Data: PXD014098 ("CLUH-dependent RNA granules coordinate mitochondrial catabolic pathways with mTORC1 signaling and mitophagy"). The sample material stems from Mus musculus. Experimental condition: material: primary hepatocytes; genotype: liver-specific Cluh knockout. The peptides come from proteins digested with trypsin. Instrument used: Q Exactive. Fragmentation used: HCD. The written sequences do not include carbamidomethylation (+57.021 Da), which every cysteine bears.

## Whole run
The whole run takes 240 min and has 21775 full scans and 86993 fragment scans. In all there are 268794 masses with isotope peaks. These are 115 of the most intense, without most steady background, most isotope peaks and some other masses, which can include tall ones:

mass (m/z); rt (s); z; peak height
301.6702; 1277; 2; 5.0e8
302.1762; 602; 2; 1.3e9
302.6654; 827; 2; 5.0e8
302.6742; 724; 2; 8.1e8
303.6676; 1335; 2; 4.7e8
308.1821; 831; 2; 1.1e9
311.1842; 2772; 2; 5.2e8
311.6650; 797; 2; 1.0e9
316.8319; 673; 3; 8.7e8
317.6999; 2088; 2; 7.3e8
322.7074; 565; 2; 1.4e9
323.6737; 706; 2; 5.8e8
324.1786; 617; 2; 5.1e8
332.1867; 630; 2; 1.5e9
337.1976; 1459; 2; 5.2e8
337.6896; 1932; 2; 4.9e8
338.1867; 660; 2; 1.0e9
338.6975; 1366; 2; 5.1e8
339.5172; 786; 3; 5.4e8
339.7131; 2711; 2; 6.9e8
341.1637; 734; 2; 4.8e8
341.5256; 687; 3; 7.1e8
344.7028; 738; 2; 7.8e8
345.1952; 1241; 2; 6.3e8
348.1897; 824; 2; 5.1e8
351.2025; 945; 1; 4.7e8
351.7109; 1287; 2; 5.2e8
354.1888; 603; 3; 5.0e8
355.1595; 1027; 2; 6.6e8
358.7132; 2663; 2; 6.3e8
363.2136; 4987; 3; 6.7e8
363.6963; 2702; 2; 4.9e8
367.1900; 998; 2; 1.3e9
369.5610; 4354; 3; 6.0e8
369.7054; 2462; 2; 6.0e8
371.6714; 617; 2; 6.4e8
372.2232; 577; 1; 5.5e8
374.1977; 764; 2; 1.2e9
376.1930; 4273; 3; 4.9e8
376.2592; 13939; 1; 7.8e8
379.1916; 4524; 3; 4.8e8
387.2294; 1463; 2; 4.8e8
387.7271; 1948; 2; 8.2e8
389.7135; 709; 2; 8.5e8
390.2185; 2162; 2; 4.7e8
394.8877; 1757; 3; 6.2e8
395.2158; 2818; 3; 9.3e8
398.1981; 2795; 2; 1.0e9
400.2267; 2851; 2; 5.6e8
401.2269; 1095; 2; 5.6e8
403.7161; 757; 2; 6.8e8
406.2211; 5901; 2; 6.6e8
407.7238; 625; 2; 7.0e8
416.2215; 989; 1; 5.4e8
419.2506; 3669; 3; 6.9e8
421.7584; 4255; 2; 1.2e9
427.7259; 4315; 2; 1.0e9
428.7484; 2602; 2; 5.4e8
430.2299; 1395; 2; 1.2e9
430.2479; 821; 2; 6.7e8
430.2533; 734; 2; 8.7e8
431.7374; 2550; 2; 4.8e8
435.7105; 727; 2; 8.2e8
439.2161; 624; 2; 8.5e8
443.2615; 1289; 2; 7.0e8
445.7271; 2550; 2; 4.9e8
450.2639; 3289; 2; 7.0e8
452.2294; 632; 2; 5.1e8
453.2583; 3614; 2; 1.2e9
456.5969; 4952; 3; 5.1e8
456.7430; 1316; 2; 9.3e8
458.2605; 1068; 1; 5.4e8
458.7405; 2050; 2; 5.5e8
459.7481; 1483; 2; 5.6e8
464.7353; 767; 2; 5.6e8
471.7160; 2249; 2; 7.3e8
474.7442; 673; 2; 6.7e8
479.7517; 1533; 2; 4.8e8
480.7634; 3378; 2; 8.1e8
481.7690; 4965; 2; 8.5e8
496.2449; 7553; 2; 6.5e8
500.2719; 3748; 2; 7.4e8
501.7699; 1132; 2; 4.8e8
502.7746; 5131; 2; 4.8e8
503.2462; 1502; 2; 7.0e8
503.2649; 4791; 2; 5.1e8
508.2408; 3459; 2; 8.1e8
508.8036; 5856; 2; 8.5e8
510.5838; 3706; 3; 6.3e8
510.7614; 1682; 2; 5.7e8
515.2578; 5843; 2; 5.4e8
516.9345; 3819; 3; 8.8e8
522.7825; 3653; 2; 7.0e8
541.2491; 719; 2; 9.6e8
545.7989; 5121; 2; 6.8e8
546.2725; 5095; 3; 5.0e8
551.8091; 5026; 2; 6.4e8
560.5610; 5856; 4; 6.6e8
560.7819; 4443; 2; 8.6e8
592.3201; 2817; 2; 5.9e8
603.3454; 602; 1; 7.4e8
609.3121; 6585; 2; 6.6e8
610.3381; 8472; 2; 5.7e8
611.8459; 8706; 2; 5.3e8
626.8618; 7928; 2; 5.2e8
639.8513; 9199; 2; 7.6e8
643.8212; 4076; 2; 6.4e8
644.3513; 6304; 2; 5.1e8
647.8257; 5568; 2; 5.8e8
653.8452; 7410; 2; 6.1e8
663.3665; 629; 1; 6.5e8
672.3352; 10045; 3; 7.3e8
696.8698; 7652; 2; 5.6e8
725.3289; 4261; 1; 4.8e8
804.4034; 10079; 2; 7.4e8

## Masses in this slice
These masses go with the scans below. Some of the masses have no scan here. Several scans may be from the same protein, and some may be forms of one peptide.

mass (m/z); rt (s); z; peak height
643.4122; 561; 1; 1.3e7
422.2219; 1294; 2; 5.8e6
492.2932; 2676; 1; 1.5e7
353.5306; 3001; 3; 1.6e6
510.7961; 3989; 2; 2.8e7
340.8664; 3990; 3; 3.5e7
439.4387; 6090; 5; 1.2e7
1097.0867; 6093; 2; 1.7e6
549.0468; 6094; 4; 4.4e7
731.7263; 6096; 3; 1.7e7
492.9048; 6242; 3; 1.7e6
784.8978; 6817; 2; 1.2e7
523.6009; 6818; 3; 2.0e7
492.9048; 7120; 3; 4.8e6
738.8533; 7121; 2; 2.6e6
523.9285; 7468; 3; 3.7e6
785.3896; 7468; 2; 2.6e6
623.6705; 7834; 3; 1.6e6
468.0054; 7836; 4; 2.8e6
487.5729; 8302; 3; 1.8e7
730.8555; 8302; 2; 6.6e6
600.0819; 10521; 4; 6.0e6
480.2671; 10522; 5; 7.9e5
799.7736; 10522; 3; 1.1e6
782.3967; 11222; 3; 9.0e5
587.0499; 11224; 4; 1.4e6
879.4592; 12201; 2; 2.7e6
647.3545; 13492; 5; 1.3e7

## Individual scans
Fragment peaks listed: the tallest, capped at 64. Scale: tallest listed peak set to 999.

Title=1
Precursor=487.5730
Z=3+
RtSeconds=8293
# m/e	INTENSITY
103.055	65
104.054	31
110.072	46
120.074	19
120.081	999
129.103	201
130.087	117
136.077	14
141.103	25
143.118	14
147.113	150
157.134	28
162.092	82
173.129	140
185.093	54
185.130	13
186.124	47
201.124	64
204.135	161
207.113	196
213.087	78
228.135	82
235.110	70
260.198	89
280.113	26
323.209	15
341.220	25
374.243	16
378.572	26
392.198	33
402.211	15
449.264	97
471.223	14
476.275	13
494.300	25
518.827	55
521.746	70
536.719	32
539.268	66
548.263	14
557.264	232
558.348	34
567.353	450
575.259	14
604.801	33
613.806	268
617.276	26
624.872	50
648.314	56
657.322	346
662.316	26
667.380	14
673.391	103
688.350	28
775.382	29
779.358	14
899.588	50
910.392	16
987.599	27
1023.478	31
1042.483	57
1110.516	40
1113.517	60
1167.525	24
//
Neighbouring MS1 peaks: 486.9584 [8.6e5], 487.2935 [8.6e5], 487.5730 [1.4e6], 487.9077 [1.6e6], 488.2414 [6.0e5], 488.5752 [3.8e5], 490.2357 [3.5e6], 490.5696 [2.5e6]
Peak annotations: 147.113 y1 +K; 204.135 y2 +G; 392.198 y4 +GM; 539.268 y5 +F; 471.223 y8(2+) +MRD; 1042.483 y9 +T; 521.746 y9(2+); 1113.517 y10 +A; 557.264 y10(2+); 613.806 y11(2+) +L; 657.322 y12(2+) +S; 235.110 b2 +FS; 129.103 y1-18; 130.087 y1-17; 186.124 y2-18; 548.263 y10-18(2+); 604.801 y11-18(2+); 648.314 y12-18(2+); 207.113 a2; 157.134 LA-28 internal; 173.129 SL-28 internal; 185.130 LA internal; 201.124 SL internal; 104.054 imm. M; 120.081 imm. F
Candidates, best first:
  FSLATMRDFGMGK 0.99
Protein: Cytochrome P450 (Cyp2b10, G3X8Q9) (or a close relative)

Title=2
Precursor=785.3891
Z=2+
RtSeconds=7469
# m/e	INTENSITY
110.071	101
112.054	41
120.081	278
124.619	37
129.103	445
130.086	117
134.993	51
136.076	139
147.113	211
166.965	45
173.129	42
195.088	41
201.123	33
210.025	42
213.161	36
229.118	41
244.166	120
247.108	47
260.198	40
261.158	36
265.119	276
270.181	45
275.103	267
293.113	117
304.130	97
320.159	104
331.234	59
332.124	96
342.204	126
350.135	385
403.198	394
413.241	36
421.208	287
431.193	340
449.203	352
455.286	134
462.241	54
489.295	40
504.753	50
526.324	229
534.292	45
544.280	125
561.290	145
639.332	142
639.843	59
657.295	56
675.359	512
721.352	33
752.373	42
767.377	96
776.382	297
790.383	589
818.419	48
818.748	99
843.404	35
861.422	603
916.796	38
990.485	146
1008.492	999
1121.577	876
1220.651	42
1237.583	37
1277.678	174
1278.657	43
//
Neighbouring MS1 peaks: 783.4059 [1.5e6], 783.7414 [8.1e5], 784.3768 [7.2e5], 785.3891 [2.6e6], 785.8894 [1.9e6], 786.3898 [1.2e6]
Peak annotations: 147.113 y1 +K; 489.295 y3 +RW; 675.359 y5 +GE; 790.383 y6 +N[Deamidated]; 861.422 y7 +A; 1008.492 y8 +F; 504.753 y8(2+); 1121.577 y9 +I; 561.290 y9(2+); 1220.651 y10 +V; 1277.678 y11 +G; 639.332 y11(2+); 293.113 b2 +EY; 350.135 b3 +G; 449.203 b4 +V; 1237.583 b11; 129.103 y1-18; 130.086 y1-17; 843.404 y7-18; 990.485 y8-18; 275.103 b2-18; 332.124 b3-18; 431.193 b4-18; 544.280 b5-18; 265.119 a2; 421.208 a4; 776.382 prec-18(2+); 213.161 VI internal; 261.158 IF internal; 270.181 GVI internal; 320.159 YGV internal; 120.081 imm. F; 136.076 imm. Y
Candidates, best first:
  EYGVIFAN[Deamidated]GERWK 0.99
Protein: Cytochrome P450 (Cyp2b10, G3X8Q9)

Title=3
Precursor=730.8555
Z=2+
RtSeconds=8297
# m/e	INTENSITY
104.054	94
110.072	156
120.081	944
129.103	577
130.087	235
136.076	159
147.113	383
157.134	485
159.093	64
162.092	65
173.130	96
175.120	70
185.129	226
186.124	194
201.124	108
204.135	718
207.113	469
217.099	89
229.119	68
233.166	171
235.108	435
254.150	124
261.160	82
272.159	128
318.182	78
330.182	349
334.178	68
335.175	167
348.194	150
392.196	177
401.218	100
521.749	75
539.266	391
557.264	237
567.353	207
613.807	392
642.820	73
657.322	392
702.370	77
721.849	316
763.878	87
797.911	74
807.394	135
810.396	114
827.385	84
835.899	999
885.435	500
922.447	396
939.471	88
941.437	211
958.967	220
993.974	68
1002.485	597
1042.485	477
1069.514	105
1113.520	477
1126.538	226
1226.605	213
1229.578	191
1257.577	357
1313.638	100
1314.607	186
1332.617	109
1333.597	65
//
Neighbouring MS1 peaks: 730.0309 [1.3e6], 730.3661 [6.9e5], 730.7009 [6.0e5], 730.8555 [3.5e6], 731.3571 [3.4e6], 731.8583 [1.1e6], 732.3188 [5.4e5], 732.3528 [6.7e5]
The same neutral mass as scan 1, at another charge and at about the same time. The peaks in common include that scan's y4, y5, y9, y9(2+), y10, y10(2+), y11(2+) and y12(2+).
Peak annotations: 147.113 y1 +K; 204.135 y2 +G; 335.175 y3 +M; 392.196 y4 +G; 539.266 y5 +F; 810.396 y7 +RD; 941.437 y8 +M; 1042.485 y9 +T; 521.749 y9(2+); 1113.520 y10 +A; 557.264 y10(2+); 1226.605 y11 +L; 613.807 y11(2+); 1313.638 y12 +S; 657.322 y12(2+); 235.108 b2 +FS; 348.194 b3 +L; 922.447 b8; 1069.514 b9 +F; 1126.538 b10 +G; 1257.577 b11 +M; 1314.607 b12 +G; 129.103 y1-18; 130.087 y1-17; 186.124 y2-18; 217.099 b2-18; 330.182 b3-18; 401.218 b4-18; 207.113 a2; 1229.578 a11; 721.849 prec-18(2+); 157.134 LA-28 internal; 173.130 SL-28 internal; 185.129 LA internal; 201.124 SL internal; 254.150 SLA-18 internal; 272.159 SLA internal; 104.054 imm. M; 120.081 imm. F
Candidates, best first:
  FSLATMRDFGMGK 0.99
Protein: Cytochrome P450 (Cyp2b10, G3X8Q9) (or a close relative)

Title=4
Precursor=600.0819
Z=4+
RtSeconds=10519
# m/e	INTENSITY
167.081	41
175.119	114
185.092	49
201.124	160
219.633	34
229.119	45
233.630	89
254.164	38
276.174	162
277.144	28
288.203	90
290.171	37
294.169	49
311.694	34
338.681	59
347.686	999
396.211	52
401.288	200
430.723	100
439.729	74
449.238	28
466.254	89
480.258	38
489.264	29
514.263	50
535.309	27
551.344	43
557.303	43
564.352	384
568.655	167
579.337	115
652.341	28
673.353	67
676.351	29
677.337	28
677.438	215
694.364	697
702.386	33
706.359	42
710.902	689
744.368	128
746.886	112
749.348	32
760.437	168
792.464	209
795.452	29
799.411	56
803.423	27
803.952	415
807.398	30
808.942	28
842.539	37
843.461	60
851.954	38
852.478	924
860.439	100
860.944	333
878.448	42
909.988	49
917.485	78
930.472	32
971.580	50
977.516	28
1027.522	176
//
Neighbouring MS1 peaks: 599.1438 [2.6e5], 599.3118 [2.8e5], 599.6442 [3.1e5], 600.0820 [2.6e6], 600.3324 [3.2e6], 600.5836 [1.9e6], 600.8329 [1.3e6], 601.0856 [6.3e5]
Peak annotations: 175.119 y1 +R; 288.203 y2 +L; 401.288 y3 +L; 564.352 y4 +Y; 677.438 y5 +I; 792.464 y6 +D; 710.902 y11(2+); 760.437 y12(2+) +V; 803.952 y13(2+) +S; 852.478 y14(2+) +P; 568.655 y14(3+); 909.988 y15(2+) +D; 294.169 b2 +HR; 466.254 b4 +AT; 233.630 b4(2+); 579.337 b5 +L; 290.171 b5(2+); 694.364 b6 +D; 347.686 b6(2+); 396.211 b7(2+) +P; 878.448 b8 +S; 439.729 b8(2+); 977.516 b9 +V; 489.264 b9(2+); 673.353 b12(2+) +PRD; 449.238 b12(3+); 746.886 b13(2+) +F; 803.423 b14(2+) +I; 860.944 b15(2+) +D; 917.485 b16(2+) +I; 702.386 y11-17(2+); 277.144 b2-17; 676.351 b6-18; 677.337 b6-17; 338.681 b6-18(2+); 860.439 b8-18; 430.723 b8-18(2+); 480.258 b9-18(2+); 551.344 a5; 167.081 PS-18 internal; 185.092 PS internal; 201.124 LD-28 internal; 229.119 LD internal; 254.164 PR internal; 652.341 PSVPRD internal; 744.368 PRDFID internal
Candidates, best first:
  HRATLDPSVPRDFIDIYLLR 0.99
Protein: Cytochrome P450 (Cyp2b10, G3X8Q9)

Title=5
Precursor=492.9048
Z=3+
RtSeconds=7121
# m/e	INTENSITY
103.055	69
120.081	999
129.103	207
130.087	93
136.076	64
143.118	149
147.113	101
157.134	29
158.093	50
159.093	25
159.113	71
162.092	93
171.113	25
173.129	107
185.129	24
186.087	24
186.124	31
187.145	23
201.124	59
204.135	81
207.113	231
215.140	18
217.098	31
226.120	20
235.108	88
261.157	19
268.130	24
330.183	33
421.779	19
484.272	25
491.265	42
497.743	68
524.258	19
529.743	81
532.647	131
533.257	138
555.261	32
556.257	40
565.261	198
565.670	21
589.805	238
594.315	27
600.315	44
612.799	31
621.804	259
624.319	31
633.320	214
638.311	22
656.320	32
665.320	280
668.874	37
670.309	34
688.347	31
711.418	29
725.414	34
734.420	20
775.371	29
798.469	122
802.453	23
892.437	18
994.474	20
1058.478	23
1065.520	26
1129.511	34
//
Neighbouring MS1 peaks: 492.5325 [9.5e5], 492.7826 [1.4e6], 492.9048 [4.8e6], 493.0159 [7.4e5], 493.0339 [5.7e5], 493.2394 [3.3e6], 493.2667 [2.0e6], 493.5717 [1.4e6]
Against scan 1, this peptide measures about 16.00 Da heavier. Shared peaks include that scan's b2, y1 and y2. Moved by the same mass, divided by the ion's charge: that scan's y5 to 555.261, y9 to 1058.478, y9(2+) to 529.743, y10 to 1129.511, y10(2+) to 565.261.
Peak annotations: 147.113 y1 +K; 204.135 y2 +G; 555.261 y5 +FGM[Oxidation]; 1058.478 y9; 529.743 y9(2+); 1129.511 y10 +A; 565.261 y10(2+); 621.804 y11(2+) +L; 665.320 y12(2+) +S; 235.108 b2 +FS; 129.103 y1-18; 130.087 y1-17; 186.124 y2-18; 491.265 y5-64; 994.474 y9-64; 497.743 y9-64(2+); 1065.520 y10-64; 556.257 y10-18(2+); 589.805 y11-64(2+); 612.799 y11-18(2+); 633.320 y12-64(2+); 656.320 y12-18(2+); 217.098 b2-18; 330.183 b3-18; 207.113 a2; 157.134 LA-28 internal; 173.129 SL-28 internal; 185.129 LA internal; 201.124 SL internal; 120.081 imm. F
Candidates, best first:
  FSLATMRDFGM[Oxidation]GK 0.90
  FSLATM[Oxidation]RDFGMGK 0.10
Positional isomers that this scan does not fully resolve.
Protein: Cytochrome P450 (Cyp2b10, G3X8Q9) (or a close relative)

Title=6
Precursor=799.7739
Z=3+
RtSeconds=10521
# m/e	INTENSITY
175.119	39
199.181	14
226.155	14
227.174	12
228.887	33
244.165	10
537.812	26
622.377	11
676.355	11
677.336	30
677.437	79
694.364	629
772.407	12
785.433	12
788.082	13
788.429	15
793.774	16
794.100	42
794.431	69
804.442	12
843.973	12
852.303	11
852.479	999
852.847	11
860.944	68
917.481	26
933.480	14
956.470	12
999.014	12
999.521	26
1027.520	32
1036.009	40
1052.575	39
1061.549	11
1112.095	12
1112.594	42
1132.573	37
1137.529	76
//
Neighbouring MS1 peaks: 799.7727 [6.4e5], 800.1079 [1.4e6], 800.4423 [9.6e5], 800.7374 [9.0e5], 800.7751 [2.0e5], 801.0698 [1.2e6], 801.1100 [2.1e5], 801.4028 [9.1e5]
Same neutral mass as scan 4, at another charge and at about the same time. The peaks in common include scan 4's b6, b15(2+), b16(2+), y1, y5 and y14(2+).
Peak annotations: 175.119 y1 +R; 677.437 y5; 852.479 y14(2+); 1052.575 y18(2+); 694.364 b6; 860.944 b15(2+); 917.481 b16(2+) +I; 999.014 b17(2+) +Y; 1112.095 b19(2+) +LL; 843.973 y14-17(2+); 676.355 b6-18; 677.336 b6-17; 794.431 b14-18(2+); 793.774 prec-18(3+); 794.100 prec-17(3+); 199.181 LL-28 internal; 227.174 LL internal; 999.521 b17(2+) isotope
Candidates, best first:
  HRATLDPSVPRDFIDIYLLR 0.90
Protein: Cytochrome P450 (Cyp2b10, G3X8Q9)

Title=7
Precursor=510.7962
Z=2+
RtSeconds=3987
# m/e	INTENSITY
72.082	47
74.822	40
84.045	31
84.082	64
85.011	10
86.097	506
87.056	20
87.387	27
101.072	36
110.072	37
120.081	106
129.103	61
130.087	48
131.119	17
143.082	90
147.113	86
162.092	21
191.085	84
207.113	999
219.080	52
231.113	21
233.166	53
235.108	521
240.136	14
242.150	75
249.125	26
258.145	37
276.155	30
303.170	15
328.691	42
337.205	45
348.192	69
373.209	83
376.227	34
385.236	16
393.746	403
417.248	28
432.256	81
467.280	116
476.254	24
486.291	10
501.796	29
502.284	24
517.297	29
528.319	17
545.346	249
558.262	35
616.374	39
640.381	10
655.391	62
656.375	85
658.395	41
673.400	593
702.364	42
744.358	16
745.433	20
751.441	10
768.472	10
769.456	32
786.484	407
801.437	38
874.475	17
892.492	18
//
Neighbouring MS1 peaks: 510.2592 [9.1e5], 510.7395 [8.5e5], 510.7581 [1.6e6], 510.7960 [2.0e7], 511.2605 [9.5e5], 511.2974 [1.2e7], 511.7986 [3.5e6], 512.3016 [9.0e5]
Peak annotations: 147.113 y1 +K; 276.155 y2 +E; 432.256 y3 +R; 545.346 y4 +L; 673.400 y5 +Q; 337.205 y5(2+); 786.484 y6 +I; 393.746 y6(2+); 467.280 y7(2+) +F; 235.108 b2 +SF; 348.192 b3 +I; 476.254 b4 +Q; 745.433 b6 +LR; 874.475 b7 +E; 129.103 y1-18; 130.087 y1-17; 258.145 y2-18; 528.319 y4-17; 655.391 y5-18; 656.375 y5-17; 328.691 y5-17(2+); 768.472 y6-18; 769.456 y6-17; 385.236 y6-17(2+); 207.113 a2; 501.796 prec-18(2+); 502.284 prec-17(2+); 242.150 IQ internal; 84.045 imm. E-18; 84.082 imm. K-17; 86.097 imm. L/I; 101.072 imm. Q; 120.081 imm. F
Candidates, best first:
  SFIQLREK 0.99
Protein: Cytochrome P450 (Cyp2b10, G3X8Q9)

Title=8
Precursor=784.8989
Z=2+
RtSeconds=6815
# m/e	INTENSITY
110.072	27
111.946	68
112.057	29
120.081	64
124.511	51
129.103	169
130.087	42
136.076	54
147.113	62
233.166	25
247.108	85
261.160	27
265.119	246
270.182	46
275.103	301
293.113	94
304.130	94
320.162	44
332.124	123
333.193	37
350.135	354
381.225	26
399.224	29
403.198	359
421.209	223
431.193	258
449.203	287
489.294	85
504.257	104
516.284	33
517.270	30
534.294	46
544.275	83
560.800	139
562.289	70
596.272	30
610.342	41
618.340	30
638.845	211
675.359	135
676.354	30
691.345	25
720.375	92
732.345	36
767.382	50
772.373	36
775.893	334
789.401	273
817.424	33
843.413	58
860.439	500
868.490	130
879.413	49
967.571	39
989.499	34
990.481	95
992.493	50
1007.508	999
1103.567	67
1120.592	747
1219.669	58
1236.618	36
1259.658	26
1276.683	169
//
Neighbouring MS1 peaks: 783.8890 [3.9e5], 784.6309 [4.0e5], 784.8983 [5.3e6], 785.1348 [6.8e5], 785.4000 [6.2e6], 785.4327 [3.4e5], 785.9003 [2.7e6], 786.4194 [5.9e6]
Against scan 2, this peptide measures about 0.98 Da lighter. Recurring here: scan 2's b2, b3, b4, y1, y3 and y5. Shifted by that mass, divided by the ion's charge: that scan's y6 to 789.401, y7 to 860.439, y8 to 1007.508, y8(2+) to 504.257, y9 to 1120.592.
Peak annotations: 147.113 y1 +K; 333.193 y2 +W; 489.294 y3 +R; 618.340 y4 +E; 675.359 y5 +G; 789.401 y6 +N; 860.439 y7 +A; 1007.508 y8 +F; 504.257 y8(2+); 1120.592 y9 +I; 560.800 y9(2+); 1219.669 y10 +V; 1276.683 y11 +G; 638.845 y11(2+); 720.375 y12(2+) +Y; 293.113 b2 +EY; 350.135 b3 +G; 449.203 b4 +V; 562.289 b5 +I; 129.103 y1-18; 130.087 y1-17; 772.373 y6-17; 843.413 y7-17; 989.499 y8-18; 990.481 y8-17; 1103.567 y9-17; 1259.658 y11-17; 275.103 b2-18; 332.124 b3-18; 431.193 b4-18; 544.275 b5-18; 691.345 b6-18; 265.119 a2; 421.209 a4; 534.294 a5; 775.893 prec-18(2+); 233.166 IF-28 internal; 261.160 IF internal; 270.182 GVI internal; 320.162 YGV internal; 120.081 imm. F; 136.076 imm. Y
Candidates, best first:
  EYGVIFANGERWK 0.99
Protein: Cytochrome P450 (Cyp2b10, G3X8Q9)

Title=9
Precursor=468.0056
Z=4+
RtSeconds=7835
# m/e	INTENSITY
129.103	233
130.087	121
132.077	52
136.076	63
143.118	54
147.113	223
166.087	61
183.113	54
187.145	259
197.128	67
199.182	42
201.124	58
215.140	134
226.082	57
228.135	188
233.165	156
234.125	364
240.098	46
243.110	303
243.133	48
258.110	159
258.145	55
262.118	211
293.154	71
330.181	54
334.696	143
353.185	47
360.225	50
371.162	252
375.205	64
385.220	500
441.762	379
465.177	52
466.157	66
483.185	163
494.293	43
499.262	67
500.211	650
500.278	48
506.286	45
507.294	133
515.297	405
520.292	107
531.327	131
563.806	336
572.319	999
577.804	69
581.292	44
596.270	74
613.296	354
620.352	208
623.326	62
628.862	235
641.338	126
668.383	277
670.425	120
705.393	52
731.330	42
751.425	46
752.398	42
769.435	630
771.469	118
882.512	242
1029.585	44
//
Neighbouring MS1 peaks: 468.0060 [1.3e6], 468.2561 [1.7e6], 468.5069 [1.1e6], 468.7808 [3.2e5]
Peak annotations: 147.113 y1 +K; 531.327 y4 +RVE; 668.383 y5 +H; 334.696 y5(2+); 769.435 y6 +T; 385.220 y6(2+); 882.512 y7 +I; 441.762 y7(2+); 1029.585 y8 +F; 515.297 y8(2+); 572.319 y9(2+) +N; 628.862 y10(2+) +L; 500.278 y12(3+) +EI; 243.110 b2 +NQ; 371.162 b3 +Q; 500.211 b4 +E; 613.296 b5 +I; 129.103 y1-18; 130.087 y1-17; 258.145 y2-18; 751.425 y6-18; 752.398 y6-17; 506.286 y8-18(2+); 563.806 y9-17(2+); 620.352 y10-17(2+); 226.082 b2-17; 483.185 b4-17; 596.270 b5-17; 187.145 IT-28 internal; 197.128 IT-18 internal; 215.140 IT internal; 228.135 LN internal; 234.125 NF-28 internal; 240.098 QE-18 internal; 243.133 EI internal; 258.110 QE internal; 262.118 NF internal; 375.205 LNF internal
Candidates, best first:
  NQQEILNFITHRVEK 0.99
Protein: a variant or close relative of Cytochrome P450 (Cyp2b10, G3X8Q9)

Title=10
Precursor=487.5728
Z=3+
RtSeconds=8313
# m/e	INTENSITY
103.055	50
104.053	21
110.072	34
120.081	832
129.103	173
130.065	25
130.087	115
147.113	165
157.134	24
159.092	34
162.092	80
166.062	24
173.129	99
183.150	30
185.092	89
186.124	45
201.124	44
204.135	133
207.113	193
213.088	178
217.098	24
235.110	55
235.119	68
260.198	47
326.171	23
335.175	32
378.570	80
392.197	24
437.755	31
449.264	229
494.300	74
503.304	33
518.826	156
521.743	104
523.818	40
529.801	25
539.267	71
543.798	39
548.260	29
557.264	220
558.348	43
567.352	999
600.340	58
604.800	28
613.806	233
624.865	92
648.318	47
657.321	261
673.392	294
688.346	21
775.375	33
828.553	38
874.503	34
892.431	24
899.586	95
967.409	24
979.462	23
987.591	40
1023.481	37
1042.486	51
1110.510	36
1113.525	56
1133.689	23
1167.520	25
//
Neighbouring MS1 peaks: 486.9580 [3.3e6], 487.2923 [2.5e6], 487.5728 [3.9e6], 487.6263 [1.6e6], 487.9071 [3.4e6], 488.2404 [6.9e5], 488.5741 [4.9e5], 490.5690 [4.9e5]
The same neutral mass as scan 3, at another charge and at about the same time. Recurring here: scan 3's y4, y5, y9, y9(2+), y10, y10(2+), y11(2+) and y12(2+).
Peak annotations: 147.113 y1 +K; 204.135 y2 +G; 335.175 y3 +M; 392.197 y4 +G; 539.267 y5 +F; 1042.486 y9; 521.743 y9(2+); 1113.525 y10 +A; 557.264 y10(2+); 613.806 y11(2+) +L; 657.321 y12(2+) +S; 235.110 b2 +FS; 129.103 y1-18; 130.087 y1-17; 186.124 y2-18; 548.260 y10-18(2+); 604.800 y11-18(2+); 648.318 y12-18(2+); 217.098 b2-18; 207.113 a2; 173.129 SL-28 internal; 201.124 SL internal; 104.053 imm. M; 120.081 imm. F
Candidates, best first:
  FSLATMRDFGMGK 0.99
Protein: Cytochrome P450 (Cyp2b10, G3X8Q9) (or a close relative)

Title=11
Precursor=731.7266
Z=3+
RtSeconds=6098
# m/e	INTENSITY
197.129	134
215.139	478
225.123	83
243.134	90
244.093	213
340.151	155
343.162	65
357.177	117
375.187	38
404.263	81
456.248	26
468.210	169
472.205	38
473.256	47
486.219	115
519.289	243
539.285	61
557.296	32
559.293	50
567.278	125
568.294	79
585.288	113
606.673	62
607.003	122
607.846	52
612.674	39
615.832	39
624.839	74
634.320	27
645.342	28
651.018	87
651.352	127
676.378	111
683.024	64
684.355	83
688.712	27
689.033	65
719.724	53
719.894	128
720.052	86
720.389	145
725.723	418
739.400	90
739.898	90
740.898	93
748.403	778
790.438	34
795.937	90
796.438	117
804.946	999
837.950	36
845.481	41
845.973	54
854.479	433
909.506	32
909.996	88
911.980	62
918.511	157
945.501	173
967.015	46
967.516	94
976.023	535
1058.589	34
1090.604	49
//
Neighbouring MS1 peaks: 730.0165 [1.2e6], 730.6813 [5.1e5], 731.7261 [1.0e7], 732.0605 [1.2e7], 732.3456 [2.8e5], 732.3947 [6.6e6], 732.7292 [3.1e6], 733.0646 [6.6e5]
Peak annotations: 404.263 y3 +RTK; 519.289 y4 +D; 634.320 y5 +D; 945.501 y8 +PTL; 473.256 y8(2+); 1058.589 y9 +L; 607.846 y10(2+) +R; 676.378 y11(2+) +H; 719.894 y12(2+) +S; 748.403 y13(2+) +G; 804.946 y14(2+) +I; 854.479 y15(2+) +V; 918.511 y16(2+) +Q; 612.674 y16(3+); 976.023 y17(2+) +D; 651.018 y17(3+); 688.712 y18(3+) +I; 243.134 b2 +EI; 486.219 b4 +DQ; 585.288 b5 +V; 568.294 b10(2+); 624.839 b11(2+) +L; 837.950 b15(2+); 739.400 y13-18(2+); 739.898 y13-17(2+); 795.937 y14-18(2+); 796.438 y14-17(2+); 845.481 y15-18(2+); 845.973 y15-17(2+); 909.506 y16-18(2+); 909.996 y16-17(2+); 967.015 y17-18(2+); 967.516 y17-17(2+); 225.123 b2-18; 340.151 b3-18; 468.210 b4-18; 567.278 b5-18; 559.293 b10-18(2+); 615.832 b11-18(2+); 215.139 a2; 557.296 a5; 725.723 prec-18(3+); 244.093 DQ internal; 343.162 DQV internal; 357.177 IDQ internal; 456.248 IDQV internal; 651.352 y17(3+) isotope; 720.389 y12(2+) isotope
Candidates, best first:
  EIDQVIGSHRLPTLDDRTK 0.99
Protein: Cytochrome P450 (Cyp2b10, G3X8Q9) (or a close relative)

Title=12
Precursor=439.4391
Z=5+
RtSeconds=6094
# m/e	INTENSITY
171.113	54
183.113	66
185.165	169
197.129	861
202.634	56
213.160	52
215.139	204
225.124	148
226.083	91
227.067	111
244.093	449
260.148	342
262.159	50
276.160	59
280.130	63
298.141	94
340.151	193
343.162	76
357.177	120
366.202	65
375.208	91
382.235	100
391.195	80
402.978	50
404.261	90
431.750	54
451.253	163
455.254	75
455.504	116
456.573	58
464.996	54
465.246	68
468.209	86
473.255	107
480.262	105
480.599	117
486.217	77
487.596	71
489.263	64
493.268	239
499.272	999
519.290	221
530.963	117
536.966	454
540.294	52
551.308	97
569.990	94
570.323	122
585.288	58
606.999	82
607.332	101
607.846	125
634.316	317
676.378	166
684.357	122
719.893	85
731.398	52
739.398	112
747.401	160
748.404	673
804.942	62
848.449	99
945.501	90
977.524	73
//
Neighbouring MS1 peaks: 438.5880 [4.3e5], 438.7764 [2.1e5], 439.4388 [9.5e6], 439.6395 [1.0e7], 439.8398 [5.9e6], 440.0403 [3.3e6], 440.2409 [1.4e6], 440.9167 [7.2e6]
The same neutral mass as scan 11, in a different charge state and at about the same time. Shared peaks include scan 11's y5, y8, y8(2+), y10(2+), y11(2+), y12(2+), y13(2+) and y14(2+).
Peak annotations: 404.261 y3 +RTK; 202.634 y3(2+); 519.290 y4 +D; 260.148 y4(2+); 634.316 y5 +D; 747.401 y6 +L; 848.449 y7 +T; 945.501 y8 +P; 473.255 y8(2+); 607.846 y10(2+) +RL; 676.378 y11(2+) +H; 451.253 y11(3+); 719.893 y12(2+) +S; 480.262 y12(3+); 748.404 y13(2+) +G; 499.272 y13(3+); 804.942 y14(2+) +I; 536.966 y14(3+); 569.990 y15(3+) +V; 486.217 b4; 585.288 b5 +V; 739.398 y13-18(2+); 225.124 b2-18; 340.151 b3-18; 468.209 b4-18; 215.139 a2; 171.113 IG internal; 185.165 VI-28 internal; 213.160 VI internal; 244.093 DQ internal; 343.162 DQV internal; 357.177 IDQ internal; 480.599 y12(3+) isotope; 570.323 y15(3+) isotope
Candidates, best first:
  EIDQVIGSHRLPTLDDRTK 0.99
Protein: Cytochrome P450 (Cyp2b10, G3X8Q9) (or a close relative)

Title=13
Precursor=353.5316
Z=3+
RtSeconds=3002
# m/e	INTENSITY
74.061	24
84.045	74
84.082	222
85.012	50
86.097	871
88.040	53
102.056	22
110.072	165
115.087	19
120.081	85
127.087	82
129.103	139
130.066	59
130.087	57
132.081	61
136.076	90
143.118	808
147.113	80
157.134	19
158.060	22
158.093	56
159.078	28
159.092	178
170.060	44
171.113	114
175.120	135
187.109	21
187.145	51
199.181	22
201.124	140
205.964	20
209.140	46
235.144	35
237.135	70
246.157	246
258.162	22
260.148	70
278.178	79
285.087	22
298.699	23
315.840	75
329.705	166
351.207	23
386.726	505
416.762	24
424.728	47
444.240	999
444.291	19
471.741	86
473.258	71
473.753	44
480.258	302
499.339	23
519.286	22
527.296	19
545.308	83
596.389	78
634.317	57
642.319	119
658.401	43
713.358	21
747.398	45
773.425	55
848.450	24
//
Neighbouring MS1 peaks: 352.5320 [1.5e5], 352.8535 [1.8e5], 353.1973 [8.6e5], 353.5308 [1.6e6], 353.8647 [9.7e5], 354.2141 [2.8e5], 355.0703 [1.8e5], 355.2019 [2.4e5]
Peak annotations: 175.120 y1 +R; 246.157 y2 +A; 545.308 y5 +GLE; 351.207 y6(2+) +R; 386.726 y7(2+) +A; 444.240 y8(2+) +D; 171.113 b2 +GL; 158.093 y1-17; 527.296 y5-18; 143.118 a2; 84.045 imm. E-18; 86.097 imm. L/I; 88.040 imm. D; 102.056 imm. E
Candidates, best first:
  GLDARGLEAR as its M+1 isotope 0.90
Probably mixed in: LPTLDDRTK, charge 3, m/z 353.53; its peaks: 147.113 y1; 519.286 y4; 634.317 y5; 747.398 y6; 848.450 y7

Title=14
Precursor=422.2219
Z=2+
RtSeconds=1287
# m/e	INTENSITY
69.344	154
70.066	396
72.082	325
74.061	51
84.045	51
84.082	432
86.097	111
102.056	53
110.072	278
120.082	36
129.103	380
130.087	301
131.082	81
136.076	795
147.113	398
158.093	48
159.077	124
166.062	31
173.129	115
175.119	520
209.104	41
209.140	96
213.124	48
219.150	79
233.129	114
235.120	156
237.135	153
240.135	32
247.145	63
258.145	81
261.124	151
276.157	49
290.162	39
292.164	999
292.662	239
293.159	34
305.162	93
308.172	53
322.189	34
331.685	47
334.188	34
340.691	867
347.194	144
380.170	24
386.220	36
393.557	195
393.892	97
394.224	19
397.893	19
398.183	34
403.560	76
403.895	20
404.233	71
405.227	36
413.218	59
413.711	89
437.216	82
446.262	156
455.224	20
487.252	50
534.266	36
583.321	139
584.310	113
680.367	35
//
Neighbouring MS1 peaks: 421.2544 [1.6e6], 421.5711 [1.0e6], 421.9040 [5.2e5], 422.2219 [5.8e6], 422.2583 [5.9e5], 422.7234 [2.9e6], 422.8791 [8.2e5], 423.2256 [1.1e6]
Peak annotations: 147.113 y1 +K; 276.157 y2 +E; 347.194 y3 +A; 446.262 y4 +V; 583.321 y5 +H; 292.164 y5(2+); 340.691 y6(2+) +P; 261.124 b2 +YP; 398.183 b3 +H; 129.103 y1-18; 130.087 y1-17; 258.145 y2-18; 331.685 y6-18(2+); 380.170 b3-18; 233.129 a2; 413.218 prec-18(2+); 413.711 prec-17(2+); 209.140 HV-28 internal; 235.120 PH internal; 237.135 HV internal; 308.172 HVA internal; 334.188 PHV internal; 405.227 PHVA internal; 437.216 HVAE internal; 534.266 PHVAE internal; 70.066 imm. P; 72.082 imm. V; 84.045 imm. E-18; 84.082 imm. K-17; 102.056 imm. E; 110.072 imm. H; 136.076 imm. Y
Candidates, best first:
  YPHVAEK 0.99
Protein: Cytochrome P450 (Cyp2b10, G3X8Q9)

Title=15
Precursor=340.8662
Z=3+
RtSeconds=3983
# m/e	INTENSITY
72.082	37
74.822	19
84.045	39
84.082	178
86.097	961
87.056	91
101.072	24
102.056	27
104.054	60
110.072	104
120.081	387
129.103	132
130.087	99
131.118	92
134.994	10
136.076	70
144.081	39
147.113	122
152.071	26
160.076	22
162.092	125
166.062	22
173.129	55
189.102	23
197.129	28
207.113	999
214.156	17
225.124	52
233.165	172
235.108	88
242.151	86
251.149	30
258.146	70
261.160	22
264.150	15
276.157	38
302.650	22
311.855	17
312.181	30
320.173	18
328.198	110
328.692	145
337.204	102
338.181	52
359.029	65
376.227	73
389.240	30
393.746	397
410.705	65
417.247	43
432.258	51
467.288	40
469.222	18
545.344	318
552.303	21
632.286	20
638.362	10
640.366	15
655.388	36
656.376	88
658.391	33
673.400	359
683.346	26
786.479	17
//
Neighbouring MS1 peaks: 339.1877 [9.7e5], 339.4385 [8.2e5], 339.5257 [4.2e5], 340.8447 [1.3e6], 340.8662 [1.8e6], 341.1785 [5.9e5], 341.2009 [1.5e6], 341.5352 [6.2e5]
The same neutral mass as scan 7, in a different charge state and at about the same time. The peaks in common include scan 7's y1, y2, y3, y4, y5, y5(2+), y6 and y6(2+).
Peak annotations: 147.113 y1 +K; 276.157 y2 +E; 432.258 y3 +R; 545.344 y4 +L; 673.400 y5 +Q; 337.204 y5(2+); 786.479 y6 +I; 393.746 y6(2+); 311.855 y7(3+) +F; 235.108 b2 +SF; 129.103 y1-18; 130.087 y1-17; 258.146 y2-18; 655.388 y5-18; 656.376 y5-17; 328.198 y5-18(2+); 328.692 y5-17(2+); 207.113 a2; 214.156 IQ-28 internal; 233.165 FI-28 internal; 242.151 IQ internal; 261.160 FI internal; 84.045 imm. E-18; 84.082 imm. K-17; 86.097 imm. L/I; 101.072 imm. Q; 102.056 imm. E; 120.081 imm. F
Candidates, best first:
  SFIQLREK 0.99
Protein: Cytochrome P450 (Cyp2b10, G3X8Q9)
Probably mixed in: SLHMYLEK, charge 3, m/z 340.84; its peaks: 338.181 b3; 389.240 y3; 469.222 b4; 552.303 y4; 632.286 b5; 683.346 y5

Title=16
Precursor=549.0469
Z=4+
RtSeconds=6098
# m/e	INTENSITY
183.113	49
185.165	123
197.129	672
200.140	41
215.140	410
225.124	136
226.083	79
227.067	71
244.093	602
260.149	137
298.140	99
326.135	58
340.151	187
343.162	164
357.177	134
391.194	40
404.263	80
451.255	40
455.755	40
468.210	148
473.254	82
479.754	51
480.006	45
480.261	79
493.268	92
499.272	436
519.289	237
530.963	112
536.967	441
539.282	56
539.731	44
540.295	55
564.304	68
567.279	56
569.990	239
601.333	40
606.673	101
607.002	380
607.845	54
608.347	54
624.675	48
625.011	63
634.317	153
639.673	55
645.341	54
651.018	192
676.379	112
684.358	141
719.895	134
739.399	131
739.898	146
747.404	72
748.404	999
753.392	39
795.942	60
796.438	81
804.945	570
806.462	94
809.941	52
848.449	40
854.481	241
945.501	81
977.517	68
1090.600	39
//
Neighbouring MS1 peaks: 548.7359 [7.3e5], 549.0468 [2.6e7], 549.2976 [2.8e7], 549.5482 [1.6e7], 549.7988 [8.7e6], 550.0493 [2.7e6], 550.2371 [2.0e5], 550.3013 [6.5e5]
The same neutral mass as scan 11, in a different charge state and at about the same time. The peaks in common include scan 11's y8(2+), y10(2+), y11(2+), y12(2+), y13(2+), y14(2+), y15(2+) and y17(3+).
Peak annotations: 404.263 y3 +RTK; 519.289 y4 +D; 260.149 y4(2+); 634.317 y5 +D; 747.404 y6 +L; 848.449 y7 +T; 945.501 y8 +P; 473.254 y8(2+); 607.845 y10(2+) +RL; 676.379 y11(2+) +H; 451.255 y11(3+); 719.895 y12(2+) +S; 480.261 y12(3+); 748.404 y13(2+) +G; 499.272 y13(3+); 804.945 y14(2+) +I; 536.967 y14(3+); 854.481 y15(2+) +V; 569.990 y15(3+); 651.018 y17(3+) +DQ; 739.399 y13-18(2+); 739.898 y13-17(2+); 795.942 y14-18(2+); 796.438 y14-17(2+); 225.124 b2-18; 340.151 b3-18; 468.210 b4-18; 567.279 b5-18; 215.140 a2; 244.093 DQ internal; 343.162 DQV internal; 357.177 IDQ internal; 608.347 y10(2+) isotope
Candidates, best first:
  EIDQVIGSHRLPTLDDRTK 0.99
Protein: Cytochrome P450 (Cyp2b10, G3X8Q9) (or a close relative)

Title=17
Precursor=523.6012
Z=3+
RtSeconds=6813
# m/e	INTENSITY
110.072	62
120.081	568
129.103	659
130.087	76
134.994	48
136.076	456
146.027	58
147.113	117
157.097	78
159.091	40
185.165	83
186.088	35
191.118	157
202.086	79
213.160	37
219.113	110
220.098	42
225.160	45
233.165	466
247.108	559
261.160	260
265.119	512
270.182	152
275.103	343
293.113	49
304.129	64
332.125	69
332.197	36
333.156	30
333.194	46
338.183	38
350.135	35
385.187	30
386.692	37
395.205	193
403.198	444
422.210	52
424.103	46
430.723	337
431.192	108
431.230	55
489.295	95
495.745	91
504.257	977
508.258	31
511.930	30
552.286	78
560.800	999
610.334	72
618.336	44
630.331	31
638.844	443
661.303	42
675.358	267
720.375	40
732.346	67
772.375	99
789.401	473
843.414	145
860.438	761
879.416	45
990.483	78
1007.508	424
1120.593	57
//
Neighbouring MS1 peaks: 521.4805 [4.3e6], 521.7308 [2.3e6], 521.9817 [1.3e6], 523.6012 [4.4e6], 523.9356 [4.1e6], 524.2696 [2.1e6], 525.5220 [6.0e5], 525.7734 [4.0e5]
The same neutral mass as scan 8, at another charge and at about the same time. Recurring here: that scan's y6, y7, y8, y8(2+), y9, y9(2+), y11(2+) and y12(2+).
Peak annotations: 147.113 y1 +K; 333.194 y2 +W; 489.295 y3 +R; 618.336 y4 +E; 675.358 y5 +G; 338.183 y5(2+); 789.401 y6 +N; 395.205 y6(2+); 860.438 y7 +A; 430.723 y7(2+); 1007.508 y8 +F; 504.257 y8(2+); 1120.593 y9 +I; 560.800 y9(2+); 610.334 y10(2+) +V; 638.844 y11(2+) +G; 720.375 y12(2+) +Y; 293.113 b2 +EY; 350.135 b3 +G; 129.103 y1-18; 130.087 y1-17; 772.375 y6-17; 386.692 y6-17(2+); 843.414 y7-17; 422.210 y7-17(2+); 990.483 y8-17; 495.745 y8-17(2+); 552.286 y9-17(2+); 630.331 y11-17(2+); 275.103 b2-18; 332.125 b3-18; 431.192 b4-18; 265.119 a2; 157.097 GV internal; 185.165 VI-28 internal; 186.088 AN internal; 191.118 FA-28 internal; 213.160 VI internal; 219.113 FA internal; 233.165 IF-28 internal; 261.160 IF internal; 270.182 GVI internal; 332.197 IFA internal; 333.156 FAN internal; 120.081 imm. F; 136.076 imm. Y; 159.091 imm. W
Candidates, best first:
  EYGVIFANGERWK 0.99
Protein: Cytochrome P450 (Cyp2b10, G3X8Q9)

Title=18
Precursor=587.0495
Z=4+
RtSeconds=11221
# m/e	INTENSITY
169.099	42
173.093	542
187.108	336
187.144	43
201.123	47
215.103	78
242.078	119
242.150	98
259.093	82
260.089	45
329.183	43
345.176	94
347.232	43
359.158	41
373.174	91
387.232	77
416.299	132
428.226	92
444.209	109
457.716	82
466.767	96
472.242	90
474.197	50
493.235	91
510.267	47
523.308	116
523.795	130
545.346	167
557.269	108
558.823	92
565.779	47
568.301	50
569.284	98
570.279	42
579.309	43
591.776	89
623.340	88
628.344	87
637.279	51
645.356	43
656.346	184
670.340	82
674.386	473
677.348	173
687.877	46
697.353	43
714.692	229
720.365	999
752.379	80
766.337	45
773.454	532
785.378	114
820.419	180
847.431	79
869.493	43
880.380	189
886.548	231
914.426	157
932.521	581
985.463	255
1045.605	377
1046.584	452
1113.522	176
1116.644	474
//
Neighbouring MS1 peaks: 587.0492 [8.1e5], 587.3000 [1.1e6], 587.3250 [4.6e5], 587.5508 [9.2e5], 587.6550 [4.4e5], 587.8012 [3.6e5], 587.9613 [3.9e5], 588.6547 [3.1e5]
Peak annotations: 416.299 y3 +LRK; 545.346 y4 +E; 674.386 y5 +E; 773.454 y6 +V; 387.232 y6(2+); 886.548 y7 +L; 1046.584 y8 +C; 523.795 y8(2+); 623.340 y10(2+) +AQ; 752.379 y12(2+) +EE; 677.348 y16(3+); 720.365 y17(3+) +E; 187.108 b2 +SV; 329.183 y5-17(2+); 869.493 y7-17; 579.309 y9-17(2+); 169.099 b2-18; 697.353 b6-17; 242.150 IQ internal; 259.093 EE internal
Candidates, best first:
  SVEERIQEEAQCLVEELRK 0.99
Protein: Cytochrome P450 (Cyp2b10, G3X8Q9)

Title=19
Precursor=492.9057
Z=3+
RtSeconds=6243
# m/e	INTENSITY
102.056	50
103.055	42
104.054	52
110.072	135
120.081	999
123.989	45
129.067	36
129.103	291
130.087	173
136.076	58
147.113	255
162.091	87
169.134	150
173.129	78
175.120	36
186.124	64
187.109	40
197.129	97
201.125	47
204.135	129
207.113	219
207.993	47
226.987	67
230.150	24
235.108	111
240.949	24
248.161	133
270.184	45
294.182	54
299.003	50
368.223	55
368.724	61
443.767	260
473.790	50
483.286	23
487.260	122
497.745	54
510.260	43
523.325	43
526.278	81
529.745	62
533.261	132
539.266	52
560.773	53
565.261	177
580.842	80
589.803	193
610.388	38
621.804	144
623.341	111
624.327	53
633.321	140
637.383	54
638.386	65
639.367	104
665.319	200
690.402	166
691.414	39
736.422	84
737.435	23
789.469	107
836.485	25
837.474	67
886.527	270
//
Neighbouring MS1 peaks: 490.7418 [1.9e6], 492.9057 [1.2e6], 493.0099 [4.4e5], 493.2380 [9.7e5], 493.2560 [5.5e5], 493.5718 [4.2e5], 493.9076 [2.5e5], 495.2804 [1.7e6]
Same precursor as scan 5, but 15 min earlier. A modification may sit on another residue here, which would move the fragments between the two sites. The peaks in common include scan 5's b2, y1, y2, y9(2+), y10(2+), y11(2+) and y12(2+).
Peak annotations: 147.113 y1 +K; 204.135 y2 +G; 539.266 y5 +FGM; 529.745 y9(2+); 565.261 y10(2+) +A; 621.804 y11(2+) +L; 665.319 y12(2+) +S; 235.108 b2 +FS; 129.103 y1-18; 130.087 y1-17; 186.124 y2-18; 187.109 y2-17; 497.745 y9-64(2+); 533.261 y10-64(2+); 589.803 y11-64(2+); 633.321 y12-64(2+); 207.113 a2; 104.054 imm. M; 120.081 imm. F
Candidates, best first:
  FSLATM[Oxidation]RDFGMGK 0.98
Protein: Cytochrome P450 (Cyp2b10, G3X8Q9) (or a close relative)

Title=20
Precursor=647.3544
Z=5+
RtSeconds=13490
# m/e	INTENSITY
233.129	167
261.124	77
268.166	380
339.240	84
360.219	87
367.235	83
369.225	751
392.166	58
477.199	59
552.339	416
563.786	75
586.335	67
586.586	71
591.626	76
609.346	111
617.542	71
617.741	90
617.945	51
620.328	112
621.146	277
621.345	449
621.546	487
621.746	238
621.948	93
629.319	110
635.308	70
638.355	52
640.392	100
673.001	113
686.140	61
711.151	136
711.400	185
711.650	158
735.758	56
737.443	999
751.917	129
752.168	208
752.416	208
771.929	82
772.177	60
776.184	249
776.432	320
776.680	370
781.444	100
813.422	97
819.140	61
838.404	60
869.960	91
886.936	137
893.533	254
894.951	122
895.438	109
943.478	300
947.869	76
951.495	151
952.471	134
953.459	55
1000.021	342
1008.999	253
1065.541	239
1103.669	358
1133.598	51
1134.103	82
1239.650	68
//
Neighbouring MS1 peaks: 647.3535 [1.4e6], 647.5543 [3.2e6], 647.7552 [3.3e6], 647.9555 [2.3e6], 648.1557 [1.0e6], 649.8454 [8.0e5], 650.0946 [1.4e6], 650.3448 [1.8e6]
Peak annotations: 640.392 y5; 737.443 y6 +P; 369.225 y6(2+); 893.533 y8 +GV; 1103.669 y10 +PI; 552.339 y10(2+); 735.758 y19(3+); 781.444 y20(3+) +H; 819.140 y21(3+) +I; 947.869 y25(3+); 621.146 y27(5+) +PY; 392.166 b3 +MPY; 894.951 b15(2+); 635.308 b16(3+) +D; 1008.999 b17(2+) +L; 673.001 b17(3+); 1065.541 b18(2+) +I; 360.219 y6-18(2+); 1239.650 b22-18(2+); 268.166 PIG internal; 367.235 PIGV internal; 477.199 PYTD internal; 621.345 y27(5+) isotope; 621.546 y27(5+) 2nd isotope; 621.746 y27(5+) 3rd isotope
Candidates, best first:
  MPYTDAVIHEIQRFSDLIPIGVPHRVTK 0.90
Protein: Cytochrome P450 (Cyp2b10, G3X8Q9)

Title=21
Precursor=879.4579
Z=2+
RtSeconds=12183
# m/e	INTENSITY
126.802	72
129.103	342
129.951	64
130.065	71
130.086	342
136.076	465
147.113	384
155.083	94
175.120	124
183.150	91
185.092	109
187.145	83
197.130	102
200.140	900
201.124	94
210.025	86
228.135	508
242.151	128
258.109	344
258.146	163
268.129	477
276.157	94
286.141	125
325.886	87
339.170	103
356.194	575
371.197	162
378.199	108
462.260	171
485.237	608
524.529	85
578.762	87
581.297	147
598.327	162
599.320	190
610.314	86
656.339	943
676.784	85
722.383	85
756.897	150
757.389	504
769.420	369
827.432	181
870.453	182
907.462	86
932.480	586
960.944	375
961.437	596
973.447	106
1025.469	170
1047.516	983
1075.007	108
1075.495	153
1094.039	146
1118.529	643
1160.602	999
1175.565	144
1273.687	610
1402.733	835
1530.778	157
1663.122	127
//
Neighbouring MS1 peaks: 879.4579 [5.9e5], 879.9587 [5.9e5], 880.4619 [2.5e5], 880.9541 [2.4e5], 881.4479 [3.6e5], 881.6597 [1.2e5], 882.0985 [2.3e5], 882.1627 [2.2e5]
Peak annotations: 147.113 y1 +K; 276.157 y2 +E; 462.260 y4 +SV; 599.320 y5 +H; 656.339 y6 +G; 769.420 y7 +I; 932.480 y8 +Y; 1047.516 y9 +D; 1160.602 y10 +L; 1273.687 y11 +L; 1402.733 y12 +E; 1530.778 y13 +Q; 228.135 b2 +NL; 356.194 b3 +Q; 485.237 b4 +E; 598.327 b5 +L; 129.103 y1-18; 130.086 y1-17; 258.146 y2-18; 756.897 y13-18(2+); 757.389 y13-17(2+); 339.170 b3-17; 581.297 b5-17; 200.140 a2; 870.453 prec-18(2+); 242.151 LQ internal; 258.109 QE internal; 371.197 LQE internal; 136.076 imm. Y
Candidates, best first:
  NLQELLDYIGHSVEK 0.75
  NLQEILDYIGHSVEK 0.25
Mass alone cannot separate the I and L versions.
Protein: Cytochrome P450 (Cyp2b10, G3X8Q9)

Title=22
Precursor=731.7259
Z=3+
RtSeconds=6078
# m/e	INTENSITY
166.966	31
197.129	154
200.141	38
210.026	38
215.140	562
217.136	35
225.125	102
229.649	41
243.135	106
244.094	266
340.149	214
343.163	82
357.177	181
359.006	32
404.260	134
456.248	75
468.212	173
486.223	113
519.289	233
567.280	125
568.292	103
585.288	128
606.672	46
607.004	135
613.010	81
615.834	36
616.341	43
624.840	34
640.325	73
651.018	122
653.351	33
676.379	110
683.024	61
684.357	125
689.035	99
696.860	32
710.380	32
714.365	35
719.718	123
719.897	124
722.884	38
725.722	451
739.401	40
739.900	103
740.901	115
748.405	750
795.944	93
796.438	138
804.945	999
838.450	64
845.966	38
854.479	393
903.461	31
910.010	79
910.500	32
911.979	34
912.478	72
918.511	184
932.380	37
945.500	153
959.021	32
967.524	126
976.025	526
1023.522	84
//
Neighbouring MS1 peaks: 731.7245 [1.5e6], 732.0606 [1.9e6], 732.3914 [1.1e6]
Same precursor as scan 11 and at about the same time. Shared peaks include scan 11's y11(2+), y12(2+), y13(2+), y14(2+), y15(2+), y16(2+), y17(2+) and y17(3+).
Peak annotations: 404.260 y3 +RTK; 519.289 y4 +D; 945.500 y8; 676.379 y11(2+) +HRL; 719.897 y12(2+) +S; 748.405 y13(2+) +G; 804.945 y14(2+) +I; 854.479 y15(2+) +V; 918.511 y16(2+) +Q; 976.025 y17(2+) +D; 651.018 y17(3+); 243.135 b2 +EI; 486.223 b4 +DQ; 585.288 b5 +V; 568.292 b10(2+); 624.840 b11(2+) +L; 739.401 y13-18(2+); 739.900 y13-17(2+); 795.944 y14-18(2+); 796.438 y14-17(2+); 845.966 y15-17(2+); 967.524 y17-17(2+); 225.125 b2-18; 340.149 b3-18; 468.212 b4-18; 567.280 b5-18; 615.834 b11-18(2+); 215.140 a2; 725.722 prec-18(3+); 244.094 DQ internal; 343.163 DQV internal; 357.177 IDQ internal; 456.248 IDQV internal; 616.341 b11-18(2+) isotope
Candidates, best first:
  EIDQVIGSHRLPTLDDRTK 0.99
Protein: Cytochrome P450 (Cyp2b10, G3X8Q9) (or a close relative)

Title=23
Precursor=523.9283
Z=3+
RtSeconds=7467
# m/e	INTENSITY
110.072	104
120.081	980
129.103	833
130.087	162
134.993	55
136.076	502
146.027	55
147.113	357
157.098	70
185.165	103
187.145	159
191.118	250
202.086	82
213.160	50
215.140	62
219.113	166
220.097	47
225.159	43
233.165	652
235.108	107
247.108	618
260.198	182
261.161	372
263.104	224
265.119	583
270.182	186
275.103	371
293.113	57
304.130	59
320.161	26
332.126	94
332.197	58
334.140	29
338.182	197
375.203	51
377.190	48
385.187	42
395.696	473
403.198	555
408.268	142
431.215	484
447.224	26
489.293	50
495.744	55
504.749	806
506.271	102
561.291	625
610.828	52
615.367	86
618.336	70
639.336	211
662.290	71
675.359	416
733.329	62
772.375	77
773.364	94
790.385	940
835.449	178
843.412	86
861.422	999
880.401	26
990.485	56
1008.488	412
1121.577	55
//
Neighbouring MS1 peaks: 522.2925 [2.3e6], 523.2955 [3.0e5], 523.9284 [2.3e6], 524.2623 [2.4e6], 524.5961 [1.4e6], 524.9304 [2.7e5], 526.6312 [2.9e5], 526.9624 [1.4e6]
Same neutral mass as scan 2, in a different charge state and at about the same time. Shared peaks include that scan's y5, y6, y7, y8, y8(2+), y9, y9(2+) and y11(2+).
Peak annotations: 147.113 y1 +K; 489.293 y3 +RW; 618.336 y4 +E; 675.359 y5 +G; 338.182 y5(2+); 790.385 y6 +N[Deamidated]; 395.696 y6(2+); 861.422 y7 +A; 431.215 y7(2+); 1008.488 y8 +F; 504.749 y8(2+); 1121.577 y9 +I; 561.291 y9(2+); 610.828 y10(2+) +V; 639.336 y11(2+) +G; 293.113 b2 +EY; 129.103 y1-18; 130.087 y1-17; 772.375 y6-18; 773.364 y6-17; 843.412 y7-18; 990.485 y8-18; 495.744 y8-18(2+); 275.103 b2-18; 332.126 b3-18; 265.119 a2; 157.098 GV internal; 185.165 VI-28 internal; 191.118 FA-28 internal; 213.160 VI internal; 219.113 FA internal; 233.165 IF-28 internal; 261.161 IF internal; 270.182 GVI internal; 320.161 YGV internal; 332.197 IFA internal; 334.140 FAN[Deamidated] internal; 447.224 IFAN[Deamidated] internal; 120.081 imm. F; 136.076 imm. Y
Candidates, best first:
  EYGVIFAN[Deamidated]GERWK 0.99
Protein: Cytochrome P450 (Cyp2b10, G3X8Q9)

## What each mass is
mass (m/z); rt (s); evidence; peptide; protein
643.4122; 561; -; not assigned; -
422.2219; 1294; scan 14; YPHVAEK; Cyp2b10
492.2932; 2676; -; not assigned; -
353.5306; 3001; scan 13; GLDARGLEAR as its M+1 isotope; -
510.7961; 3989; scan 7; SFIQLREK; Cyp2b10
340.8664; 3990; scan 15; SFIQLREK; Cyp2b10
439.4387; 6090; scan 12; EIDQVIGSHRLPTLDDRTK; Cyp2b10 (or a close relative)
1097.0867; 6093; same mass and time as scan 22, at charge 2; EIDQVIGSHRLPTLDDRTK; Cyp2b10 (or a close relative)
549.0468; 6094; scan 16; EIDQVIGSHRLPTLDDRTK; Cyp2b10 (or a close relative)
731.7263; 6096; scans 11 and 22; EIDQVIGSHRLPTLDDRTK; Cyp2b10 (or a close relative)
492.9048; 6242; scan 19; FSLATM[Oxidation]RDFGMGK; Cyp2b10 (or a close relative)
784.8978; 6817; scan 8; EYGVIFANGERWK; Cyp2b10
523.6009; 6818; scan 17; EYGVIFANGERWK; Cyp2b10
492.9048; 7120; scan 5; FSLATMRDFGM[Oxidation]GK (site uncertain); Cyp2b10 (or a close relative)
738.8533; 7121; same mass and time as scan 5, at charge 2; FSLATMRDFGM[Oxidation]GK (site uncertain); Cyp2b10 (or a close relative)
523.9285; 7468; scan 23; EYGVIFAN[Deamidated]GERWK; Cyp2b10
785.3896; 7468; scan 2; EYGVIFAN[Deamidated]GERWK; Cyp2b10
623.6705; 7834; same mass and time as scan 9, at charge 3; NQQEILNFITHRVEK; a variant or close relative of Cyp2b10
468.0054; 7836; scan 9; NQQEILNFITHRVEK; a variant or close relative of Cyp2b10
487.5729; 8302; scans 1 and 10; FSLATMRDFGMGK; Cyp2b10 (or a close relative)
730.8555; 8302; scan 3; FSLATMRDFGMGK; Cyp2b10 (or a close relative)
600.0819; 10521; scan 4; HRATLDPSVPRDFIDIYLLR; Cyp2b10
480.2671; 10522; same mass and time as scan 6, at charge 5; HRATLDPSVPRDFIDIYLLR; Cyp2b10
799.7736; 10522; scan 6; HRATLDPSVPRDFIDIYLLR; Cyp2b10
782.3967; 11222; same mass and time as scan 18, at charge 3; SVEERIQEEAQCLVEELRK; Cyp2b10
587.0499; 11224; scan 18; SVEERIQEEAQCLVEELRK; Cyp2b10
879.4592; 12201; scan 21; NLQELLDYIGHSVEK (I or L uncertain); Cyp2b10
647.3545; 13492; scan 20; MPYTDAVIHEIQRFSDLIPIGVPHRVTK; Cyp2b10

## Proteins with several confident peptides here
- Scans 1, 2, 3, 4, 5, 6, 7, 8, 9, 10, 11, 12, 14, 15, 16, 17, 18, 19, 20, 21, 22 and 23: 10 peptides of Cytochrome P450 (Cyp2b10, G3X8Q9) or of its close relatives.